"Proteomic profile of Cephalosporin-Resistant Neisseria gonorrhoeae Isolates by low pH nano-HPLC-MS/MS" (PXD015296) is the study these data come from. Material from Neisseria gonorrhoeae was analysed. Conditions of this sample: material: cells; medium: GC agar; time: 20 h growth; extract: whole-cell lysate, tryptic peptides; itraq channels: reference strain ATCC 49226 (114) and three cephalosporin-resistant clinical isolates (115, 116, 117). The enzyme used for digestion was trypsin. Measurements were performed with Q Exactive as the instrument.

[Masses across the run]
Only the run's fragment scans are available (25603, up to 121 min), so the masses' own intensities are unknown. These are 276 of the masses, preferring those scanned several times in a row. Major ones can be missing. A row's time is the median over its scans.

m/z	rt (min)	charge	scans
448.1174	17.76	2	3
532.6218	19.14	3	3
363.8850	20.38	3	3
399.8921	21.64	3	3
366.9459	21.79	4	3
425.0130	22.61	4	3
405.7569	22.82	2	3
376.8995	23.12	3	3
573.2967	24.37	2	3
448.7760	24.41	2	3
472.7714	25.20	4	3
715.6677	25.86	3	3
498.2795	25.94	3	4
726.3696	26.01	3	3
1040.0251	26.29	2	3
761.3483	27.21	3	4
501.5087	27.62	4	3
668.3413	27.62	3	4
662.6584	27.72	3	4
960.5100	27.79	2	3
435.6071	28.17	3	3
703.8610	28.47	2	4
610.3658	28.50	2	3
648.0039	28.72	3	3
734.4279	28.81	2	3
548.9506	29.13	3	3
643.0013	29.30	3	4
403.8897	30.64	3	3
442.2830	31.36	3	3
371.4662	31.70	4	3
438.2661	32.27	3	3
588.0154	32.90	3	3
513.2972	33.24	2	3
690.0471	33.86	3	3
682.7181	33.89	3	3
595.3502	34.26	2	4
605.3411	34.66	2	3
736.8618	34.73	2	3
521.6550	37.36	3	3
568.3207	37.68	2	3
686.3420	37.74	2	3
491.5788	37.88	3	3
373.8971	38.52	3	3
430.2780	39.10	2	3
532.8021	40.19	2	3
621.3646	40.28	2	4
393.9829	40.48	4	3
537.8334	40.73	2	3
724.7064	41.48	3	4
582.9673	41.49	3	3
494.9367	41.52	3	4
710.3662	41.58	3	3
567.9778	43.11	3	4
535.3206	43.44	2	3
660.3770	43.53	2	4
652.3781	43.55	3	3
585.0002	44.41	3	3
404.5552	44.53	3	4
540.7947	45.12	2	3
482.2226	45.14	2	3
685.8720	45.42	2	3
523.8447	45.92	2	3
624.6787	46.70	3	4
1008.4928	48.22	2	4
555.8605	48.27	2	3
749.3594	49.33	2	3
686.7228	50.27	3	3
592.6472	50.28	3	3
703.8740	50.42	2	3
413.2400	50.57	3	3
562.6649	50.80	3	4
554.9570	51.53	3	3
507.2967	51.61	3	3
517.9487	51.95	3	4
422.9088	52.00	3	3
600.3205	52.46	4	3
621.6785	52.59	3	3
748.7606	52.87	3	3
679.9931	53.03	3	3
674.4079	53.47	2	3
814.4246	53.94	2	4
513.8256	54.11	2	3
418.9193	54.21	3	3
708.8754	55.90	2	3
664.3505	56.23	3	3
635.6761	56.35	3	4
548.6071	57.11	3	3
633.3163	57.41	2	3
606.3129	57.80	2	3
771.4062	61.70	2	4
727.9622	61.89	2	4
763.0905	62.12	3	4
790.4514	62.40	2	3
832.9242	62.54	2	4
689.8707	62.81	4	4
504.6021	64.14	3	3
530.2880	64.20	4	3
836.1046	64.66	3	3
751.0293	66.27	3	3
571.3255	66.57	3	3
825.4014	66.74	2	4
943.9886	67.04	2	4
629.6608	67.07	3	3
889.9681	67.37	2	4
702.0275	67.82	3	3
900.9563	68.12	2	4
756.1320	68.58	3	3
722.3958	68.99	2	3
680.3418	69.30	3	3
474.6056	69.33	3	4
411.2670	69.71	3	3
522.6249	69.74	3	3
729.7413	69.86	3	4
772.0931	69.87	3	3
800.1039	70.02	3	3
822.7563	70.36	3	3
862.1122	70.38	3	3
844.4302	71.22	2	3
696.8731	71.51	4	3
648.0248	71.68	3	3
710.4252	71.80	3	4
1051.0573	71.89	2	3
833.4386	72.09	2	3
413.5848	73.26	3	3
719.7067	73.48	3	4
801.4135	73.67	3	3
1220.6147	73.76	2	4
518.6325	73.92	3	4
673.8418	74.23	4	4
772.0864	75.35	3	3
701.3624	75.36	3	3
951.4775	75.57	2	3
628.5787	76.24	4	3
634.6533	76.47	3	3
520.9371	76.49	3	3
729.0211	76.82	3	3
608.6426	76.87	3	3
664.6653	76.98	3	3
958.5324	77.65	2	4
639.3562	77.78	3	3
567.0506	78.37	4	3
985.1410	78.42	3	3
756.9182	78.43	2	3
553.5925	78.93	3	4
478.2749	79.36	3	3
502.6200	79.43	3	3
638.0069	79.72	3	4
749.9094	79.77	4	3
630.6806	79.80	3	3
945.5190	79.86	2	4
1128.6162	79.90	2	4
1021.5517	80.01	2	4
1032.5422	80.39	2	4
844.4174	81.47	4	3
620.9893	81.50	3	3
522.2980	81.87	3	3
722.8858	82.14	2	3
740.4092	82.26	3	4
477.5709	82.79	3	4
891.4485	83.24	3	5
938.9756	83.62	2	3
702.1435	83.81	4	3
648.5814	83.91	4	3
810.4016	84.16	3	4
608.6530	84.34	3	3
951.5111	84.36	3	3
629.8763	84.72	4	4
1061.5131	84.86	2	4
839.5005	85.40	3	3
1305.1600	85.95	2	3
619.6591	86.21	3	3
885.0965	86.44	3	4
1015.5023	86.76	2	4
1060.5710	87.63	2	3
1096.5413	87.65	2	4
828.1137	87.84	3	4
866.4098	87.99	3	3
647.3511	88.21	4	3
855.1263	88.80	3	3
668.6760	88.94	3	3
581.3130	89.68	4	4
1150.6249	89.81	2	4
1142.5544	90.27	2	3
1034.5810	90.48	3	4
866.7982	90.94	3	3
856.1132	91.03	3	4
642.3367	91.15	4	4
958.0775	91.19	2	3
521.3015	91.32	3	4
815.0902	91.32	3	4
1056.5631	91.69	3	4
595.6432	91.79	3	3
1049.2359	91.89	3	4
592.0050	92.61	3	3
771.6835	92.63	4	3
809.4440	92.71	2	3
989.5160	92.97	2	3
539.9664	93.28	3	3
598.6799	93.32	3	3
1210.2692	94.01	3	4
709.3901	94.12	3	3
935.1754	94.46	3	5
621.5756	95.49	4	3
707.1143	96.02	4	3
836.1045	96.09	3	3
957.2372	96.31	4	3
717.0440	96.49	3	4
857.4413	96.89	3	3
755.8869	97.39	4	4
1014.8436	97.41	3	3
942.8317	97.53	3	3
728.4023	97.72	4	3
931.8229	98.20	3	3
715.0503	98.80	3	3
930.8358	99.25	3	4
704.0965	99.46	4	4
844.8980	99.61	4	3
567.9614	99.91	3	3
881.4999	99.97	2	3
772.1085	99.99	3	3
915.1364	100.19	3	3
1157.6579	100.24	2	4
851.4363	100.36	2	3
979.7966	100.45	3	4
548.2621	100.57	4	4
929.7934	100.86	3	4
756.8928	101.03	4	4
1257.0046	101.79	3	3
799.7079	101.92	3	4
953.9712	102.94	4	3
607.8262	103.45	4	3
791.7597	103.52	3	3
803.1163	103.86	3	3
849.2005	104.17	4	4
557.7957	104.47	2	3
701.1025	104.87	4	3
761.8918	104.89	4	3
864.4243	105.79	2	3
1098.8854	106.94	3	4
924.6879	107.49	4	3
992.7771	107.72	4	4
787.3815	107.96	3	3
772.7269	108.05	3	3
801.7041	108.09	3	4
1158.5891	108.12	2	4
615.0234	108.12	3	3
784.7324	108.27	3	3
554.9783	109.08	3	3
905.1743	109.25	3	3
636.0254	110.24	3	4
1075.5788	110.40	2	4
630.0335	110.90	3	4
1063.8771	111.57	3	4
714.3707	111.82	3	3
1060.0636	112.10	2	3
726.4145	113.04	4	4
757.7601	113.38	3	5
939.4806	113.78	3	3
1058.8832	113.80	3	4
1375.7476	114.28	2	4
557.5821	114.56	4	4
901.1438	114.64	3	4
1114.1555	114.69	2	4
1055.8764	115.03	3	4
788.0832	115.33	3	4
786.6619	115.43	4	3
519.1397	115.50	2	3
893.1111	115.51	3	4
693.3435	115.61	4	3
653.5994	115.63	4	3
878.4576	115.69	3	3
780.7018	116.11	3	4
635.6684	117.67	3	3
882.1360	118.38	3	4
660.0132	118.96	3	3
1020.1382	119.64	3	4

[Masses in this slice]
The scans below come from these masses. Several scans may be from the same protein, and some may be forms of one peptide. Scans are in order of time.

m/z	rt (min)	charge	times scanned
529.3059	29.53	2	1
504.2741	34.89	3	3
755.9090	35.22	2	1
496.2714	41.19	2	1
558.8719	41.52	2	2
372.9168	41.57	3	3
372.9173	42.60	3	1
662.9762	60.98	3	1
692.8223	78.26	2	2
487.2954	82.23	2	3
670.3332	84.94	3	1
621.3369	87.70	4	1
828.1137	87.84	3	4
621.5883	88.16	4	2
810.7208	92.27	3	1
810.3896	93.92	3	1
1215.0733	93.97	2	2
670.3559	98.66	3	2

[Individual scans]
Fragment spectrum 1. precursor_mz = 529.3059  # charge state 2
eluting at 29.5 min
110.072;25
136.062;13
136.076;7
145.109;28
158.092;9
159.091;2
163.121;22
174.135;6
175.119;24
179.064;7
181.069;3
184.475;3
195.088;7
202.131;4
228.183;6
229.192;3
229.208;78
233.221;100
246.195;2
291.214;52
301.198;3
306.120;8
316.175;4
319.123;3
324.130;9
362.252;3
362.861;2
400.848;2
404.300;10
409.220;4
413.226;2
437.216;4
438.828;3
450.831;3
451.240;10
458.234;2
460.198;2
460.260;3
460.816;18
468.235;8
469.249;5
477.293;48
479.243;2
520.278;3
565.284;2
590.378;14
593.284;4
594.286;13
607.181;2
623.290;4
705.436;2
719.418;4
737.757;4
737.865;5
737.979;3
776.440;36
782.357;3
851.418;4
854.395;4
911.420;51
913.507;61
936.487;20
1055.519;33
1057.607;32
Best hit: not identified

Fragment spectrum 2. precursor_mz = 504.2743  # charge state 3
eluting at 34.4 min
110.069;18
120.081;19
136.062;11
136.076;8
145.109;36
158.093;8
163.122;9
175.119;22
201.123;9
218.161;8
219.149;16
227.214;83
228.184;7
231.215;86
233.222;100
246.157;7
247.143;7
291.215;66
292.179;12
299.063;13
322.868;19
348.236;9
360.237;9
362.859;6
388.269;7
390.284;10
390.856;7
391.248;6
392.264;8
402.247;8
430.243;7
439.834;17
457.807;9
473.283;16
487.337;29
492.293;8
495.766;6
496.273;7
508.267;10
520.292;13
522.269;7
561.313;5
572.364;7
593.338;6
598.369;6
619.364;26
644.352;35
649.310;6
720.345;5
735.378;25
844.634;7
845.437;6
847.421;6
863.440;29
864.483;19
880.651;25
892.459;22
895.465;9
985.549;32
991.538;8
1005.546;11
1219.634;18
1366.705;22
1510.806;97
Best hit: [+144.1021]-FVEVGTDDK[+144.1021]GR
Match probability: 90%
Peak assignments:
mz,ion
145.109,tag ion
619.364,b4
175.119,y1
892.459,b7
120.081,imm(F)
1219.634,y10
520.292,b3
292.179,b1
991.538,y8
158.093,y1-NH3
492.293,a3
496.273,y8^2
391.248,b2

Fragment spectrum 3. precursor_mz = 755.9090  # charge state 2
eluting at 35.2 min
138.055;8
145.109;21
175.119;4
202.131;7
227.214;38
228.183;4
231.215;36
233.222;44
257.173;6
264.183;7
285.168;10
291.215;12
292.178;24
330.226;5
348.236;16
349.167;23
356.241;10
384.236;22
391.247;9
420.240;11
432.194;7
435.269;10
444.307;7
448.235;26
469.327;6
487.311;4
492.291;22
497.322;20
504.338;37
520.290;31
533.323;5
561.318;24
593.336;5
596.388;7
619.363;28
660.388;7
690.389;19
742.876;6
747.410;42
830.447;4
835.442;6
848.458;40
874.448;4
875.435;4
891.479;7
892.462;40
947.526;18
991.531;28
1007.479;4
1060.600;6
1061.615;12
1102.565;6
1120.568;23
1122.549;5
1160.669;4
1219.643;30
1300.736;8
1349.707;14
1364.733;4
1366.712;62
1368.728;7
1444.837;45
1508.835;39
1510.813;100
The same neutral mass as scan 2, at another charge. The peaks in common include scan 2's b1, b2, b3, b4, b7, y1, y8 and y10.
Best hit: [+144.1021]-FVEVGTDDK[+144.1021]GR
Match probability: 99%
Peak assignments:
mz,ion
1510.813,precursor
892.462,b7
504.338,y3
520.290,b3
1219.643,y10
991.531,y8
619.363,b4
292.178,b1
1120.568,y9
492.291,a3
145.109,tag ion
391.247,b2
264.183,a1
1102.565,y9-H2O
835.442,y6
487.311,y3-NH3
1007.479,b8
875.435,y7-NH3
175.119,y1
874.448,b7-H2O

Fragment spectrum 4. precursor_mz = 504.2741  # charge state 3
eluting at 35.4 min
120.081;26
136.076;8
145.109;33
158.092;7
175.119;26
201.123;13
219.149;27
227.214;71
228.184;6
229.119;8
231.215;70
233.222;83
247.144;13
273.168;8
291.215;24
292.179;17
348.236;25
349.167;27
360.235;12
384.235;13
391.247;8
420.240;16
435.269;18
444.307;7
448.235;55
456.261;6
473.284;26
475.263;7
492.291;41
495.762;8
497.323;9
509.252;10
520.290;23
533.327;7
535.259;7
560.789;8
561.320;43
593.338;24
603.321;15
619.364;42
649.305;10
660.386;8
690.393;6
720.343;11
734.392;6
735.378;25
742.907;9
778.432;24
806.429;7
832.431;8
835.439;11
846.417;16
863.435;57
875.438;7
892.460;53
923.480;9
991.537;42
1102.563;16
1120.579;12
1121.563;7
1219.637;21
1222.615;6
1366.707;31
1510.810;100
Same precursor as scan 2. Recurring here: scan 2's b1, b2, b3, b4, b7, y1, y8 and y10.
Best hit: [+144.1021]-FVEVGTDDK[+144.1021]GR
Match probability: 99%
Peak assignments:
mz,ion
1510.810,precursor
892.460,b7
991.537,y8
619.364,b4
492.291,a3
145.109,tag ion
120.081,imm(F)
175.119,y1
520.290,b3
1219.637,y10
292.179,b1
1102.563,y9-H2O
1120.579,y9
835.439,y6
391.247,b2
560.789,y9^2
158.092,y1-NH3
875.438,y7-NH3
734.392,y5

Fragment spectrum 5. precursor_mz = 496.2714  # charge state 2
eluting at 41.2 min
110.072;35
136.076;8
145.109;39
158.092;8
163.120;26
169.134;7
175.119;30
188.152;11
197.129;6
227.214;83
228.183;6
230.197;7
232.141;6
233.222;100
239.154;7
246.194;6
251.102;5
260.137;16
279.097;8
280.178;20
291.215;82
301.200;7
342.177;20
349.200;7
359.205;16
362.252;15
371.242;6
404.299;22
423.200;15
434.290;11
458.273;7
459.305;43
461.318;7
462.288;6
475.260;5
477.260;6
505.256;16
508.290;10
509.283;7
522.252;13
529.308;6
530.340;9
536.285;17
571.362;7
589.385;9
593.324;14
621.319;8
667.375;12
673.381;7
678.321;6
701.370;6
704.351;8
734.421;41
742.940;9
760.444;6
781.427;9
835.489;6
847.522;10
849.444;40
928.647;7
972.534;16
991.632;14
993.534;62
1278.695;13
Best hit: none found

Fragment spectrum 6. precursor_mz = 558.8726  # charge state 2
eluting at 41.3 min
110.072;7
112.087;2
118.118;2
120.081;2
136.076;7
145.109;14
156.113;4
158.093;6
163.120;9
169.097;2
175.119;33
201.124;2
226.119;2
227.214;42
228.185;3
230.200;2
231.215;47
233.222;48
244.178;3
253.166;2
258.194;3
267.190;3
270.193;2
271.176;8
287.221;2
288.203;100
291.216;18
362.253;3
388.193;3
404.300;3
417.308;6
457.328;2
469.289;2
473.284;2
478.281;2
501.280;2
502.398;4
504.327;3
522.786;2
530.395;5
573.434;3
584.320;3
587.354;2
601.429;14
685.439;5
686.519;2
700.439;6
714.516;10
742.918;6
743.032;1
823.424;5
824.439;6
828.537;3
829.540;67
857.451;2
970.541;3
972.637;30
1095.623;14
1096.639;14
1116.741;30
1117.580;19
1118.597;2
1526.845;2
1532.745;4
Best hit: [+144.1021]-K[+144.1021]LALDIR
Match probability: 99%
Peak assignments:
mz,ion
288.203,y2
829.540,b5
175.119,y1
1116.741,precursor
145.109,tag ion
601.429,b3
714.516,b4
271.176,y2-NH3
158.093,y1-NH3
700.439,y6
417.308,b1
530.395,b2
502.398,a2
573.434,a3
686.519,a4
587.354,y5
112.087,imm(R-NH3)
270.193,y2-H2O

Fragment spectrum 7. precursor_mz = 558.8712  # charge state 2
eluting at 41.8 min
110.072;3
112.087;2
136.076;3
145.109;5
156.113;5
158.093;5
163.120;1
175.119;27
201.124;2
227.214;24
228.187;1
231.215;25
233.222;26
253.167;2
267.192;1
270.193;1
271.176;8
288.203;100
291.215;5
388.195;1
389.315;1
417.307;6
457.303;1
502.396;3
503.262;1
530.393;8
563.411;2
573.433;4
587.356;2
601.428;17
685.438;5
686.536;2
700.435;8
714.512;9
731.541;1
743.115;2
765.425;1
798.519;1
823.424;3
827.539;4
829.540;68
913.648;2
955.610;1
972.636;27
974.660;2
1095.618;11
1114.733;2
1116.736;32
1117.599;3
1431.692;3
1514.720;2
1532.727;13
Same precursor as scan 6. The peaks in common include that scan's b2, b3, b4, b5, y1, y2, y5 and y6.
Best hit: [+144.1021]-K[+144.1021]LALDIR
Match probability: 99%
Peak assignments:
mz,ion
288.203,y2
829.540,b5
1116.736,precursor
175.119,y1
601.428,b3
714.512,b4
700.435,y6
271.176,y2-NH3
530.393,b2
417.307,b1
158.093,y1-NH3
145.109,tag ion
573.433,a3
502.396,a2
587.356,y5
112.087,imm(R-NH3)
270.193,y2-H2O
389.315,a1

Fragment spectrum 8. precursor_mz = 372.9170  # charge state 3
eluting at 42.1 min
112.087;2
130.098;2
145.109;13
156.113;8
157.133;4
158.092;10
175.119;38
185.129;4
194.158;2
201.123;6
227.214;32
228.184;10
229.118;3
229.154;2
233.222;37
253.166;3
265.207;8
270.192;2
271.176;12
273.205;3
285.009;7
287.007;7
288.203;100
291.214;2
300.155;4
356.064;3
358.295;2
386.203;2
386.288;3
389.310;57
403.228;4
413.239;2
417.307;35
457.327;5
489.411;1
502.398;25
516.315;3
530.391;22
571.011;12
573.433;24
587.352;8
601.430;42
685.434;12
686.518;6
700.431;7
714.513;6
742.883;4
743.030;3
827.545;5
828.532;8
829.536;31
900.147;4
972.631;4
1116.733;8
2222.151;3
The same neutral mass as scan 7, in a different charge state and at about the same time. The peaks in common include that scan's b2, b3, b4, b5, y1, y2, y5 and y6.
Best hit: [+144.1021]-K[+144.1021]LALDIR
Match probability: 99%
Peak assignments:
mz,ion
288.203,y2
389.310,a1
601.430,b3
175.119,y1
417.307,b1
829.536,b5
502.398,a2
573.433,a3
530.391,b2
145.109,tag ion
271.176,y2-NH3
158.092,y1-NH3
587.352,y5
1116.733,precursor
700.431,y6
686.518,a4
201.123,internal LD-CO
714.513,b4
403.228,y3
185.129,internal LA
157.133,internal LA-CO
300.155,internal ALD
229.118,internal LD
516.315,y4
270.192,y2-H2O
413.239,internal LALD
112.087,imm(R-NH3)
386.203,y3-NH3

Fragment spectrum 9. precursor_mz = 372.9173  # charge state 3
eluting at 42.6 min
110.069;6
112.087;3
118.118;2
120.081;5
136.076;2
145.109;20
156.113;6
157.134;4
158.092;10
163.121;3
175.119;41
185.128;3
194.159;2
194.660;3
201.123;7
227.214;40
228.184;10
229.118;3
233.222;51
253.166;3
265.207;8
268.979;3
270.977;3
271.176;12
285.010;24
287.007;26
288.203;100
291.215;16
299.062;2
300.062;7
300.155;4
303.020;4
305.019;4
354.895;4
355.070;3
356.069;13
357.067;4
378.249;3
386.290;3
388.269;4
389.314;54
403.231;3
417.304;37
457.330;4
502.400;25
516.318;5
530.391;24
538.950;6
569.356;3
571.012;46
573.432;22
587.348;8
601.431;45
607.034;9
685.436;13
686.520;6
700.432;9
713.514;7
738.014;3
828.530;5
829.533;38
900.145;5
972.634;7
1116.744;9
The same neutral mass as scan 6, at another charge. Shared peaks include scan 6's b1, b2, b3, b5, y1, y2, y5 and y6.
Best hit: [+144.1021]-K[+144.1021]LALDIR
Match probability: 99%
Peak assignments:
mz,ion
288.203,y2
389.314,a1
601.431,b3
175.119,y1
829.533,b5
417.304,b1
502.400,a2
530.391,b2
573.432,a3
145.109,tag ion
271.176,y2-NH3
158.092,y1-NH3
700.432,y6
587.348,y5
201.123,internal LD-CO
516.318,y4
300.155,internal ALD
157.134,internal LA-CO
185.128,internal LA
112.087,imm(R-NH3)
403.231,y3
229.118,internal LD

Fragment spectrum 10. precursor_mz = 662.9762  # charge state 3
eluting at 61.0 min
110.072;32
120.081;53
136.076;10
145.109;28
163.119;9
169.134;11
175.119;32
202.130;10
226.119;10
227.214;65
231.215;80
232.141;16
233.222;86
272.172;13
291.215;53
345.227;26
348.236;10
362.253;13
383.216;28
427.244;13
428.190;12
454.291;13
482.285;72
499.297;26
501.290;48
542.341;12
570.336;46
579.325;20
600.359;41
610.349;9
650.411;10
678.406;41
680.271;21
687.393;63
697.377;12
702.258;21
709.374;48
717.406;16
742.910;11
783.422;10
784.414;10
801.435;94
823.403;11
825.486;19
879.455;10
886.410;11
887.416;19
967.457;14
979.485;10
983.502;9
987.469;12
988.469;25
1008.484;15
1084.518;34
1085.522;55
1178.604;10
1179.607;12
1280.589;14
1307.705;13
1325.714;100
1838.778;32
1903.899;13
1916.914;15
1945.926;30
Best hit: not identified

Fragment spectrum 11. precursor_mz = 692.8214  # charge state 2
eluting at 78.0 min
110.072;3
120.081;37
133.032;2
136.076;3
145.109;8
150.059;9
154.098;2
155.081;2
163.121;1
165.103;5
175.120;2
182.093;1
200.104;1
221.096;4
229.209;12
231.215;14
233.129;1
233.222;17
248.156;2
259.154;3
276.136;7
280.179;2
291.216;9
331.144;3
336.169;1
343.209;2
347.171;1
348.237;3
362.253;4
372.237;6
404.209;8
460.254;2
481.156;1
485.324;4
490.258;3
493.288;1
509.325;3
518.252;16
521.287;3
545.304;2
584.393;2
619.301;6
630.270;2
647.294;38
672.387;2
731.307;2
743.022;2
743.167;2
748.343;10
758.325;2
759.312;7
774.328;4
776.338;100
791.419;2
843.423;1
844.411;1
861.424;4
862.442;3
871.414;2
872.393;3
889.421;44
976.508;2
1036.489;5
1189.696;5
Best hit: [+144.1021]-MQNEEIFQAM
Match probability: 99%
Peak assignments:
mz,ion
776.338,b5
889.421,b6
647.294,b4
120.081,imm(F)
518.252,b3
748.343,a5
150.059,y1
404.209,b2
145.109,tag ion
759.312,b5-NH3
276.136,internal FQ
619.301,a4
1036.489,b7
861.424,a6
221.096,y2
331.144,y3-H2O
490.258,a3
872.393,b6-NH3
460.254,internal IFQA
248.156,a1
758.325,b5-H2O
630.270,b4-NH3
871.414,b6-H2O
200.104,internal QA
347.171,internal FQA

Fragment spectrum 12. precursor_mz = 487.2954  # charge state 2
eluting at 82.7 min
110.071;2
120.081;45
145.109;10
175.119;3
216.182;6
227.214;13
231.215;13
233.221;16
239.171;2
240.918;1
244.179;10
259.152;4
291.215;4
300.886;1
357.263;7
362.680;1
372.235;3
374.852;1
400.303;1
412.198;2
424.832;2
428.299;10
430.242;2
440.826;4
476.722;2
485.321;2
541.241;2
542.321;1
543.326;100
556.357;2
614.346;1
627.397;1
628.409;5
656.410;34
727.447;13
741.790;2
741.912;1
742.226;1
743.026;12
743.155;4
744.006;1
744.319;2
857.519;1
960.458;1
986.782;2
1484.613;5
Best hit: not identified

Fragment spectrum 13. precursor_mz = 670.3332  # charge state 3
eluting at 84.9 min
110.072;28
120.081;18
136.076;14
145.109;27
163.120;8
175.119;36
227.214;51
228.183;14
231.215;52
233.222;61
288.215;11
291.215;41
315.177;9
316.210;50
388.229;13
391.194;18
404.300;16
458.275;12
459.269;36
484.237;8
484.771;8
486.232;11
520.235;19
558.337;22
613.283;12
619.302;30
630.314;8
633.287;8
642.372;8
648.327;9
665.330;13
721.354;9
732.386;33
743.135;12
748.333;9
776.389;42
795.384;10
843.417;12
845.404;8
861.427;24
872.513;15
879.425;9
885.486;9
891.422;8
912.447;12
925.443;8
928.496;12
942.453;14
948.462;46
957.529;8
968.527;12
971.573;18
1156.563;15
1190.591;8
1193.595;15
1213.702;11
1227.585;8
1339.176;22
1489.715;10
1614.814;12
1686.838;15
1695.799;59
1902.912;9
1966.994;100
Best hit: no reliable match

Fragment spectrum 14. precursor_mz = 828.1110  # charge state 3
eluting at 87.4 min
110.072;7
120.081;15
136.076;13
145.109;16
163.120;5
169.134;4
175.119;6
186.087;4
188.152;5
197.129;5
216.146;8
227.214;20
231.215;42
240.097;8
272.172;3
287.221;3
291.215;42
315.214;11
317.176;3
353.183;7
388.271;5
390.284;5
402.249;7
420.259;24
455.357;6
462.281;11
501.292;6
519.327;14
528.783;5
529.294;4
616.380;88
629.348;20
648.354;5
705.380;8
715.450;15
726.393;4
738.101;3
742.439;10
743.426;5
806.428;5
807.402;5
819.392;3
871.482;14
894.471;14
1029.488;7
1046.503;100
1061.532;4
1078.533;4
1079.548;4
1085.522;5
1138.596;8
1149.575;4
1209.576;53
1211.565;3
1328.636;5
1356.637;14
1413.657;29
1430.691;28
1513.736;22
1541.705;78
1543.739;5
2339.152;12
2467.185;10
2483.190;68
Best hit: [+144.1021]-IAREEMGDYFGQILVPVEK[+144.1021]
Match probability: 99%
Peak assignments:
mz,ion
1046.503,b8
616.380,y4
1541.705,b12
1209.576,b9
291.215,y1
1413.657,b11
420.259,y2
145.109,tag ion
120.081,imm(F)
715.450,y5
519.327,y3
1356.637,b10
136.076,imm(Y)
1029.488,b8-NH3
402.249,y2-H2O
1328.636,a10
743.426,b5
197.129,internal VP
169.134,internal VP-CO
186.087,internal GQ
726.393,b5-NH3
819.392,b13-NH3^2

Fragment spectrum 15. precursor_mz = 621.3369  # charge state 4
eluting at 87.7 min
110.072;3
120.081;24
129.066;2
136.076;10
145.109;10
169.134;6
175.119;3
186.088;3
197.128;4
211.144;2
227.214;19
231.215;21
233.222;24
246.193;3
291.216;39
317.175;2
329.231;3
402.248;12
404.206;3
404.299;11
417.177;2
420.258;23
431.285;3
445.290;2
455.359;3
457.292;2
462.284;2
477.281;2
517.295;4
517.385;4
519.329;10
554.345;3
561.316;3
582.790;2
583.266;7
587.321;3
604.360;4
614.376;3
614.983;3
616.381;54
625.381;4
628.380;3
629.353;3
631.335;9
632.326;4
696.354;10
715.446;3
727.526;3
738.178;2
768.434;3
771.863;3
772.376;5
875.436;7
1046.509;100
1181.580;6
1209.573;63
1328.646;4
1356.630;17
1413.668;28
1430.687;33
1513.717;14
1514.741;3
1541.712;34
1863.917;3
Same neutral mass as scan 14, at another charge and at about the same time. The peaks in common include that scan's b10, b11, b12, y1, y2, y3, y4 and y5.
Best hit: [+144.1021]-IAREEMGDYFGQILVPVEK[+144.1021]
Match probability: 99%
Peak assignments:
mz,ion
1046.509,b8
1209.573,b9
616.381,y4
291.216,y1
1541.712,b12
1413.668,b11
120.081,imm(F)
420.258,y2
1356.630,b10
1513.717,a12
402.248,y2-H2O
136.076,imm(Y)
519.329,y3
145.109,tag ion
875.436,b14-H2O^2
1181.580,a9
169.134,internal VP-CO
1328.646,a10
197.128,internal VP
715.446,y5
614.376,b4
628.380,y10-H2O^2
186.088,internal GQ
329.231,b2

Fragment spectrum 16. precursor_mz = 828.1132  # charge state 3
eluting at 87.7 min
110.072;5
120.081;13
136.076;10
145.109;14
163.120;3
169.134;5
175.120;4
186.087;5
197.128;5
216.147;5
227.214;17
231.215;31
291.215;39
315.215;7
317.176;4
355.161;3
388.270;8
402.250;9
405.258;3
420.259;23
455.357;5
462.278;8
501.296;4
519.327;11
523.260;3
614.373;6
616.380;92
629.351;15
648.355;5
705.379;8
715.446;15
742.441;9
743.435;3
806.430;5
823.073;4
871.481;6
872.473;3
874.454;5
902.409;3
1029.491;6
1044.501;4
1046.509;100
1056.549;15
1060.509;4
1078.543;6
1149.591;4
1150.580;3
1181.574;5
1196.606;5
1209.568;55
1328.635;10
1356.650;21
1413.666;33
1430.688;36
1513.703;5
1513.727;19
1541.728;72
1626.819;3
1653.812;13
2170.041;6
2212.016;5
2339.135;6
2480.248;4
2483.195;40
The same neutral mass as scan 15, in a different charge state and at about the same time. Shared peaks include scan 15's b10, b11, b12, y1, y2, y3, y4 and y5.
Best hit: [+144.1021]-IAREEMGDYFGQILVPVEK[+144.1021]
Match probability: 99%
Peak assignments:
mz,ion
1046.509,b8
616.380,y4
1541.728,b12
1209.568,b9
291.215,y1
1413.666,b11
420.259,y2
1356.650,b10
1513.727,a12
715.446,y5
145.109,tag ion
120.081,imm(F)
519.327,y3
136.076,imm(Y)
402.250,y2-H2O
614.373,b4
1029.491,b8-NH3
169.134,internal VP-CO
197.128,internal VP
874.454,b6
186.087,internal GQ
1181.574,a9

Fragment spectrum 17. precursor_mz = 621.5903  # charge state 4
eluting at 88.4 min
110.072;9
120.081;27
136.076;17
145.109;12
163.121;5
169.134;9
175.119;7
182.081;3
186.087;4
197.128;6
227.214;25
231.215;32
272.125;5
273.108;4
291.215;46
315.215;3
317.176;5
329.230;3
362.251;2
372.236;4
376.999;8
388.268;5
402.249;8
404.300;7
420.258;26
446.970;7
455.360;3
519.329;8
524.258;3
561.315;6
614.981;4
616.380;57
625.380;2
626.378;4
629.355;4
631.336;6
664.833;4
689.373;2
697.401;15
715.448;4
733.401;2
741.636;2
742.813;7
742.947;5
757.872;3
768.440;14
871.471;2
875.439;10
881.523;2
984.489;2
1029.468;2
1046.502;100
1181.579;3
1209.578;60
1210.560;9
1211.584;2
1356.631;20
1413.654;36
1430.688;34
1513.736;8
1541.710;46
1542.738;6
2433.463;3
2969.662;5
Best hit: [+144.1021]-IAREEMGDYFGQILVPVEK[+144.1021] selected as M+1
Match probability: 99%
Peak assignments:
mz,ion
1046.502,b8
1209.578,b9
616.380,y4
291.215,y1
1541.710,b12
1413.654,b11
120.081,imm(F)
420.258,y2
1356.631,b10
136.076,imm(Y)
145.109,tag ion
875.439,b14-H2O^2
169.134,internal VP-CO
402.249,y2-H2O
519.329,y3
197.128,internal VP
715.448,y5
186.087,internal GQ
329.230,b2
1181.579,a9
1029.468,b8-NH3

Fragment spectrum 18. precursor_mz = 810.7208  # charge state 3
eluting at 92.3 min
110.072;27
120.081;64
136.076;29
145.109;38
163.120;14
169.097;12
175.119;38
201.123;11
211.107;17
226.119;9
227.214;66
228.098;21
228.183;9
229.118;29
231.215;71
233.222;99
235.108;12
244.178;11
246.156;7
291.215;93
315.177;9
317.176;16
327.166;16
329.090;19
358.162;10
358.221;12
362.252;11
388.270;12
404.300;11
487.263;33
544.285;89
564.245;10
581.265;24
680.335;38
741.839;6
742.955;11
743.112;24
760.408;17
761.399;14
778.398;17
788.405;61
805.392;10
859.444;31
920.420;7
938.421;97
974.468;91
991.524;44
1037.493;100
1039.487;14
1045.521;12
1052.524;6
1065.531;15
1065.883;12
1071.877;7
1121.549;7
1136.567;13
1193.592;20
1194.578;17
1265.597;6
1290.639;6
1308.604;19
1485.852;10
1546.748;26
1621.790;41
Best hit: [+144.1021]-VNEGPFADFN[+0.9840]GVVEEVNYER selected as M+1
Match probability: 90%
Peak assignments:
mz,ion
1037.493,y8
938.421,y7
974.468,b8
544.285,b4
120.081,imm(F)
788.405,b6
175.119,y1
145.109,tag ion
680.335,y5
487.263,b3
859.444,b7
229.118,internal VE
136.076,imm(Y)
581.265,y4
1193.592,y10
1308.604,y11
211.107,internal VE-H2O
760.408,a6
1136.567,y9
358.221,b2
201.123,internal VE-CO
244.178,b1
358.162,internal VEE
564.245,y4-NH3
1121.549,b9
920.420,y7-H2O

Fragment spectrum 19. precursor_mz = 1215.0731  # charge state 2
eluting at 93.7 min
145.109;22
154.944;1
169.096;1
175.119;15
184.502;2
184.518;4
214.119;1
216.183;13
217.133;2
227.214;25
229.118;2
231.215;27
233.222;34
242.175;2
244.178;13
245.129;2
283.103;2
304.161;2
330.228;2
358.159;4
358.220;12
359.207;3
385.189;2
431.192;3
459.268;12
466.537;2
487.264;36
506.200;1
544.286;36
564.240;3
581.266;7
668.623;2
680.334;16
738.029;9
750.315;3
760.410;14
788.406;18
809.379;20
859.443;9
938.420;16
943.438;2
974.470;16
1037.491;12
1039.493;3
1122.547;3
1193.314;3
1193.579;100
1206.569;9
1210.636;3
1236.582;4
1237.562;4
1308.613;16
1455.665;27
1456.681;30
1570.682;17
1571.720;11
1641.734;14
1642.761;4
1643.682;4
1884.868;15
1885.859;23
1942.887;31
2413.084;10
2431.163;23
Best hit: [+144.1021]-VNEGPFADFN[+0.9840]GVVEEVNYER
Match probability: 99%
Peak assignments:
mz,ion
1193.579,y10
487.264,b3
544.286,b4
1942.887,y17
1455.665,y12
1885.859,y16
145.109,tag ion
809.379,y6
788.406,b6
680.334,y5
938.420,y7
974.470,b8
1308.613,y11
175.119,y1
1641.734,y14
760.410,a6
244.178,b1
216.183,a1
358.220,b2
459.268,a3
1037.491,y8
1206.569,precursor-NH3^2
859.443,b7
581.266,y4
358.159,internal VEE
564.240,y4-NH3
431.192,internal EGPF
229.118,internal VE
330.228,a2
943.438,y16^2
217.133,internal PF-CO
245.129,internal PF
304.161,y2
214.119,internal VN

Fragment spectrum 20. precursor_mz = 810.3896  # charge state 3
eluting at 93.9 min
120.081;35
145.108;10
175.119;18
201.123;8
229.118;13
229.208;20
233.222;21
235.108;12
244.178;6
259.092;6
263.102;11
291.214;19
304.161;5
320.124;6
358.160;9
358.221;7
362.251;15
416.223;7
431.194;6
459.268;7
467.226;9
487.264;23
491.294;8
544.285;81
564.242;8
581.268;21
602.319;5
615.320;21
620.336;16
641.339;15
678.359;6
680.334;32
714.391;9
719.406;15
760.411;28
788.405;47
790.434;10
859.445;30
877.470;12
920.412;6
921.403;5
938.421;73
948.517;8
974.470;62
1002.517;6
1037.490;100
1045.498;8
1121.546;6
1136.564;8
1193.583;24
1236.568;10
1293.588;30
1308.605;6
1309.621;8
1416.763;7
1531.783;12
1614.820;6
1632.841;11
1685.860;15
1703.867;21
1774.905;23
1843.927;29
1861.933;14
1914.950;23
Same neutral mass as scan 19, in a different charge state and at about the same time. Shared peaks include scan 19's y1, y2, y4, y5, y7, y8, y10 and y11.
Best hit: [+144.1021]-VNEGPFADFN[+0.9840]GVVEEVNYER
Match probability: 90%
Peak assignments:
mz,ion
1037.490,y8
544.285,b4
938.421,y7
974.470,b8
788.405,b6
120.081,imm(F)
680.334,y5
1293.588,b11
859.445,b7
760.411,a6
1193.583,y10
487.264,b3
581.268,y4
175.119,y1
641.339,b5
229.118,internal VE
235.108,internal DF-CO
263.102,internal DF
1236.568,b10
145.108,tag ion
467.226,y3
358.160,internal VEE
201.123,internal VE-CO
564.242,y4-NH3
1136.564,y9
358.221,b2
459.268,a3
320.124,internal FN[+0.9840]G
244.178,b1
920.412,y7-H2O
1308.605,y11
431.194,internal EGPF
259.092,internal EE
1121.546,b9
304.161,y2
921.403,y7-NH3

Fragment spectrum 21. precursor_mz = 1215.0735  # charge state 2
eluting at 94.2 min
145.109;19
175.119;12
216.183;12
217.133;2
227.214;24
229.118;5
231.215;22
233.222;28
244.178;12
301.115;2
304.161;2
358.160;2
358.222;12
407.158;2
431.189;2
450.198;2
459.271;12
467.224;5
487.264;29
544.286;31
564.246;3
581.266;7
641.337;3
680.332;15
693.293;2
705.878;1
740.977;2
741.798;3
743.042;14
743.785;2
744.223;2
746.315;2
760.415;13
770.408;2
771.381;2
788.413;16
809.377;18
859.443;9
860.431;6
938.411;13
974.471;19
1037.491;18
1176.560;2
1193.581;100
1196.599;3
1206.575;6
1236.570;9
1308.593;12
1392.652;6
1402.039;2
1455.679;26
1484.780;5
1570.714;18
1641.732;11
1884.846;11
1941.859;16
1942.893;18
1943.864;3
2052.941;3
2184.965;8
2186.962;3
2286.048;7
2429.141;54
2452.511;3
Same precursor as scan 19. The peaks in common include that scan's y6, y7, y8, y10, y11, y12, y14 and y17.
Best hit: [+144.1021]-VNEGPFADFN[+0.9840]GVVEEVNYER
Match probability: 99%
Peak assignments:
mz,ion
1193.581,y10
2429.141,precursor
544.286,b4
487.264,b3
1455.679,y12
145.109,tag ion
974.471,b8
1942.893,y17
809.377,y6
1037.491,y8
1570.714,y13
788.413,b6
680.332,y5
760.415,a6
938.411,y7
175.119,y1
1308.593,y11
244.178,b1
216.183,a1
459.271,a3
358.222,b2
1641.732,y14
1236.570,b10
859.443,b7
581.266,y4
1392.652,b12
1206.575,precursor-NH3^2
467.224,y3
229.118,internal VE
564.246,y4-NH3
641.337,b5
1176.560,y10-NH3
431.189,internal EGPF
304.161,y2
771.381,b6-NH3
770.408,b6-H2O
450.198,y3-NH3
301.115,internal NEG
693.293,internal PFADFN[+0.9840]
358.160,internal VEE
407.158,internal NYE

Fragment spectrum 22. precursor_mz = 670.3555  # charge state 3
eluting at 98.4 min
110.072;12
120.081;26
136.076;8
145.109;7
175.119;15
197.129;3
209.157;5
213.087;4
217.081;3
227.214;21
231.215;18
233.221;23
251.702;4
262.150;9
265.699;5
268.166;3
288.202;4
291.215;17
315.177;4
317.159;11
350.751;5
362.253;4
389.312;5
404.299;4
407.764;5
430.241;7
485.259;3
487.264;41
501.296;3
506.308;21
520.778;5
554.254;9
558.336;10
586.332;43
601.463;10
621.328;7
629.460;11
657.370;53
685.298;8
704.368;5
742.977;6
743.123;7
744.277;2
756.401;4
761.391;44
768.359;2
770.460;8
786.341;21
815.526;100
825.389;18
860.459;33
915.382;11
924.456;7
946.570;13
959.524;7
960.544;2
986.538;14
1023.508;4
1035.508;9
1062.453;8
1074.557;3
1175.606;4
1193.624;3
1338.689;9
Best hit: [+144.1021]-GDLGVALTDVVGM[+15.9949]DAFLR
Match probability: 99%
Peak assignments:
mz,ion
657.370,b6
761.391,y7-CH4SO
586.332,b5
487.264,b4
860.459,y8-CH4SO
120.081,imm(F)
506.308,y4
825.389,y7
175.119,y1
986.538,b9
317.159,b2
558.336,a5
770.460,b7
145.109,tag ion
430.241,b3
924.456,y8
621.328,y5
704.368,y6-CH4SO
1175.606,y11-CH4SO
288.202,y2
1074.557,y10-CH4SO
768.359,y6
Probably co-isolated: [+144.1021]-K[+144.1021]LVADMFETMYESR (3+, m/z 670.01): y2 262.150, y4 554.254, b3 629.460, y5 685.298, y6 786.341, b5 815.526, y7 915.382, y8 1062.453

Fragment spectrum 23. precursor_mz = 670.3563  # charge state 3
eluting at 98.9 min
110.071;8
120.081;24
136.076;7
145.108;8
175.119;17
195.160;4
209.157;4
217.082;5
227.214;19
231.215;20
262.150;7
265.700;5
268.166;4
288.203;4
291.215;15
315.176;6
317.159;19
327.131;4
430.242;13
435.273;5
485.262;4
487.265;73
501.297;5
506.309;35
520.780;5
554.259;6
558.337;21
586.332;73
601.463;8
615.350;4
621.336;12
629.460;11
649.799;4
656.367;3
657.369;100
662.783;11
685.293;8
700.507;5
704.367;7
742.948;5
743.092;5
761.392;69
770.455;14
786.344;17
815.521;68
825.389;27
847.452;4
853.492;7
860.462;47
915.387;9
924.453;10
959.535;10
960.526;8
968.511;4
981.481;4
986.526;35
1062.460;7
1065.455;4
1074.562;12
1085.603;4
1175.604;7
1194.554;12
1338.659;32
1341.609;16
The same precursor as scan 22. Recurring here: that scan's b7, b9, y1, y2, y4, y5, y7 and y8.
Best hit: [+144.1021]-GDLGVALTDVVGM[+15.9949]DAFLR
Match probability: 99%
Peak assignments:
mz,ion
657.369,b6
487.265,b4
586.332,b5
761.392,y7-CH4SO
860.462,y8-CH4SO
506.309,y4
986.526,b9
825.389,y7
120.081,imm(F)
558.337,a5
317.159,b2
175.119,y1
770.455,b7
430.242,b3
1074.562,y10-CH4SO
621.336,y5
924.453,y8
959.535,y9-CH4SO
145.108,tag ion
1175.604,y11-CH4SO
853.492,b8-H2O
435.273,y3
217.082,internal TD
288.203,y2
968.511,b9-H2O
1085.603,b10
Probably co-isolated: [+144.1021]-K[+144.1021]LVADMFETMYESR (3+, m/z 670.01): y2 262.150, y4 554.259, b3 629.460, y5 685.293, y6 786.344, b5 815.521, y7 915.387, y8 1062.460

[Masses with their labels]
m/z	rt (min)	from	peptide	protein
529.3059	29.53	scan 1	unknown	-
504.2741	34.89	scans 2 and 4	[+144.1021]-FVEVGTDDK[+144.1021]GR	pncB
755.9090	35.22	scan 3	[+144.1021]-FVEVGTDDK[+144.1021]GR	pncB
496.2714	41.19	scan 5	unknown	-
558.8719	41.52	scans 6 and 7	[+144.1021]-K[+144.1021]LALDIR	UPF0237 protein E8M63_10505 (A0A1D3G640)
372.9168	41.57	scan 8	[+144.1021]-K[+144.1021]LALDIR	UPF0237 protein E8M63_10505 (A0A1D3G640)
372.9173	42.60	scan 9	[+144.1021]-K[+144.1021]LALDIR	UPF0237 protein E8M63_10505 (A0A1D3G640)
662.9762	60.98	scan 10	unknown	-
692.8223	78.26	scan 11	[+144.1021]-MQNEEIFQAM	UPF0237 protein E8M63_10505 (A0A1D3G640)
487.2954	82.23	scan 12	unknown	-
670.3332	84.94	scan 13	unknown	-
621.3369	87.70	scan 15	[+144.1021]-IAREEMGDYFGQILVPVEK[+144.1021]	nusG
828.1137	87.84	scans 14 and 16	[+144.1021]-IAREEMGDYFGQILVPVEK[+144.1021]	nusG
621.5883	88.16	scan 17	[+144.1021]-IAREEMGDYFGQILVPVEK[+144.1021] selected as M+1	nusG
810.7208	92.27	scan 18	[+144.1021]-VNEGPFADFN[+0.9840]GVVEEVNYER selected as M+1	nusG
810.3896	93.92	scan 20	[+144.1021]-VNEGPFADFN[+0.9840]GVVEEVNYER	nusG
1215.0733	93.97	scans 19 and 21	[+144.1021]-VNEGPFADFN[+0.9840]GVVEEVNYER	nusG
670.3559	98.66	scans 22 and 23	[+144.1021]-GDLGVALTDVVGM[+15.9949]DAFLR	pncB

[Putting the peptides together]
- Scans 2, 3, 4, 22 and 23: 2 peptides of Nicotinate phosphoribosyltransferase (pncB, Q5F836). These scans cover residues 96-106 and 254-271 of its 402 residues.
- Scans 6, 7, 8, 9 and 11: 2 peptides of UPF0237 protein E8M63_10505 (E8M63_10505, A0A1D3G640). These scans cover residues 71-87 of its 90 residues.
- Scans 14, 15, 16, 17, 18, 19, 20 and 21: 2 peptides of Transcription termination/antitermination protein NusG (nusG, A0A1D3JAC8). These scans cover residues 26-44 and 132-151 of its 178 residues.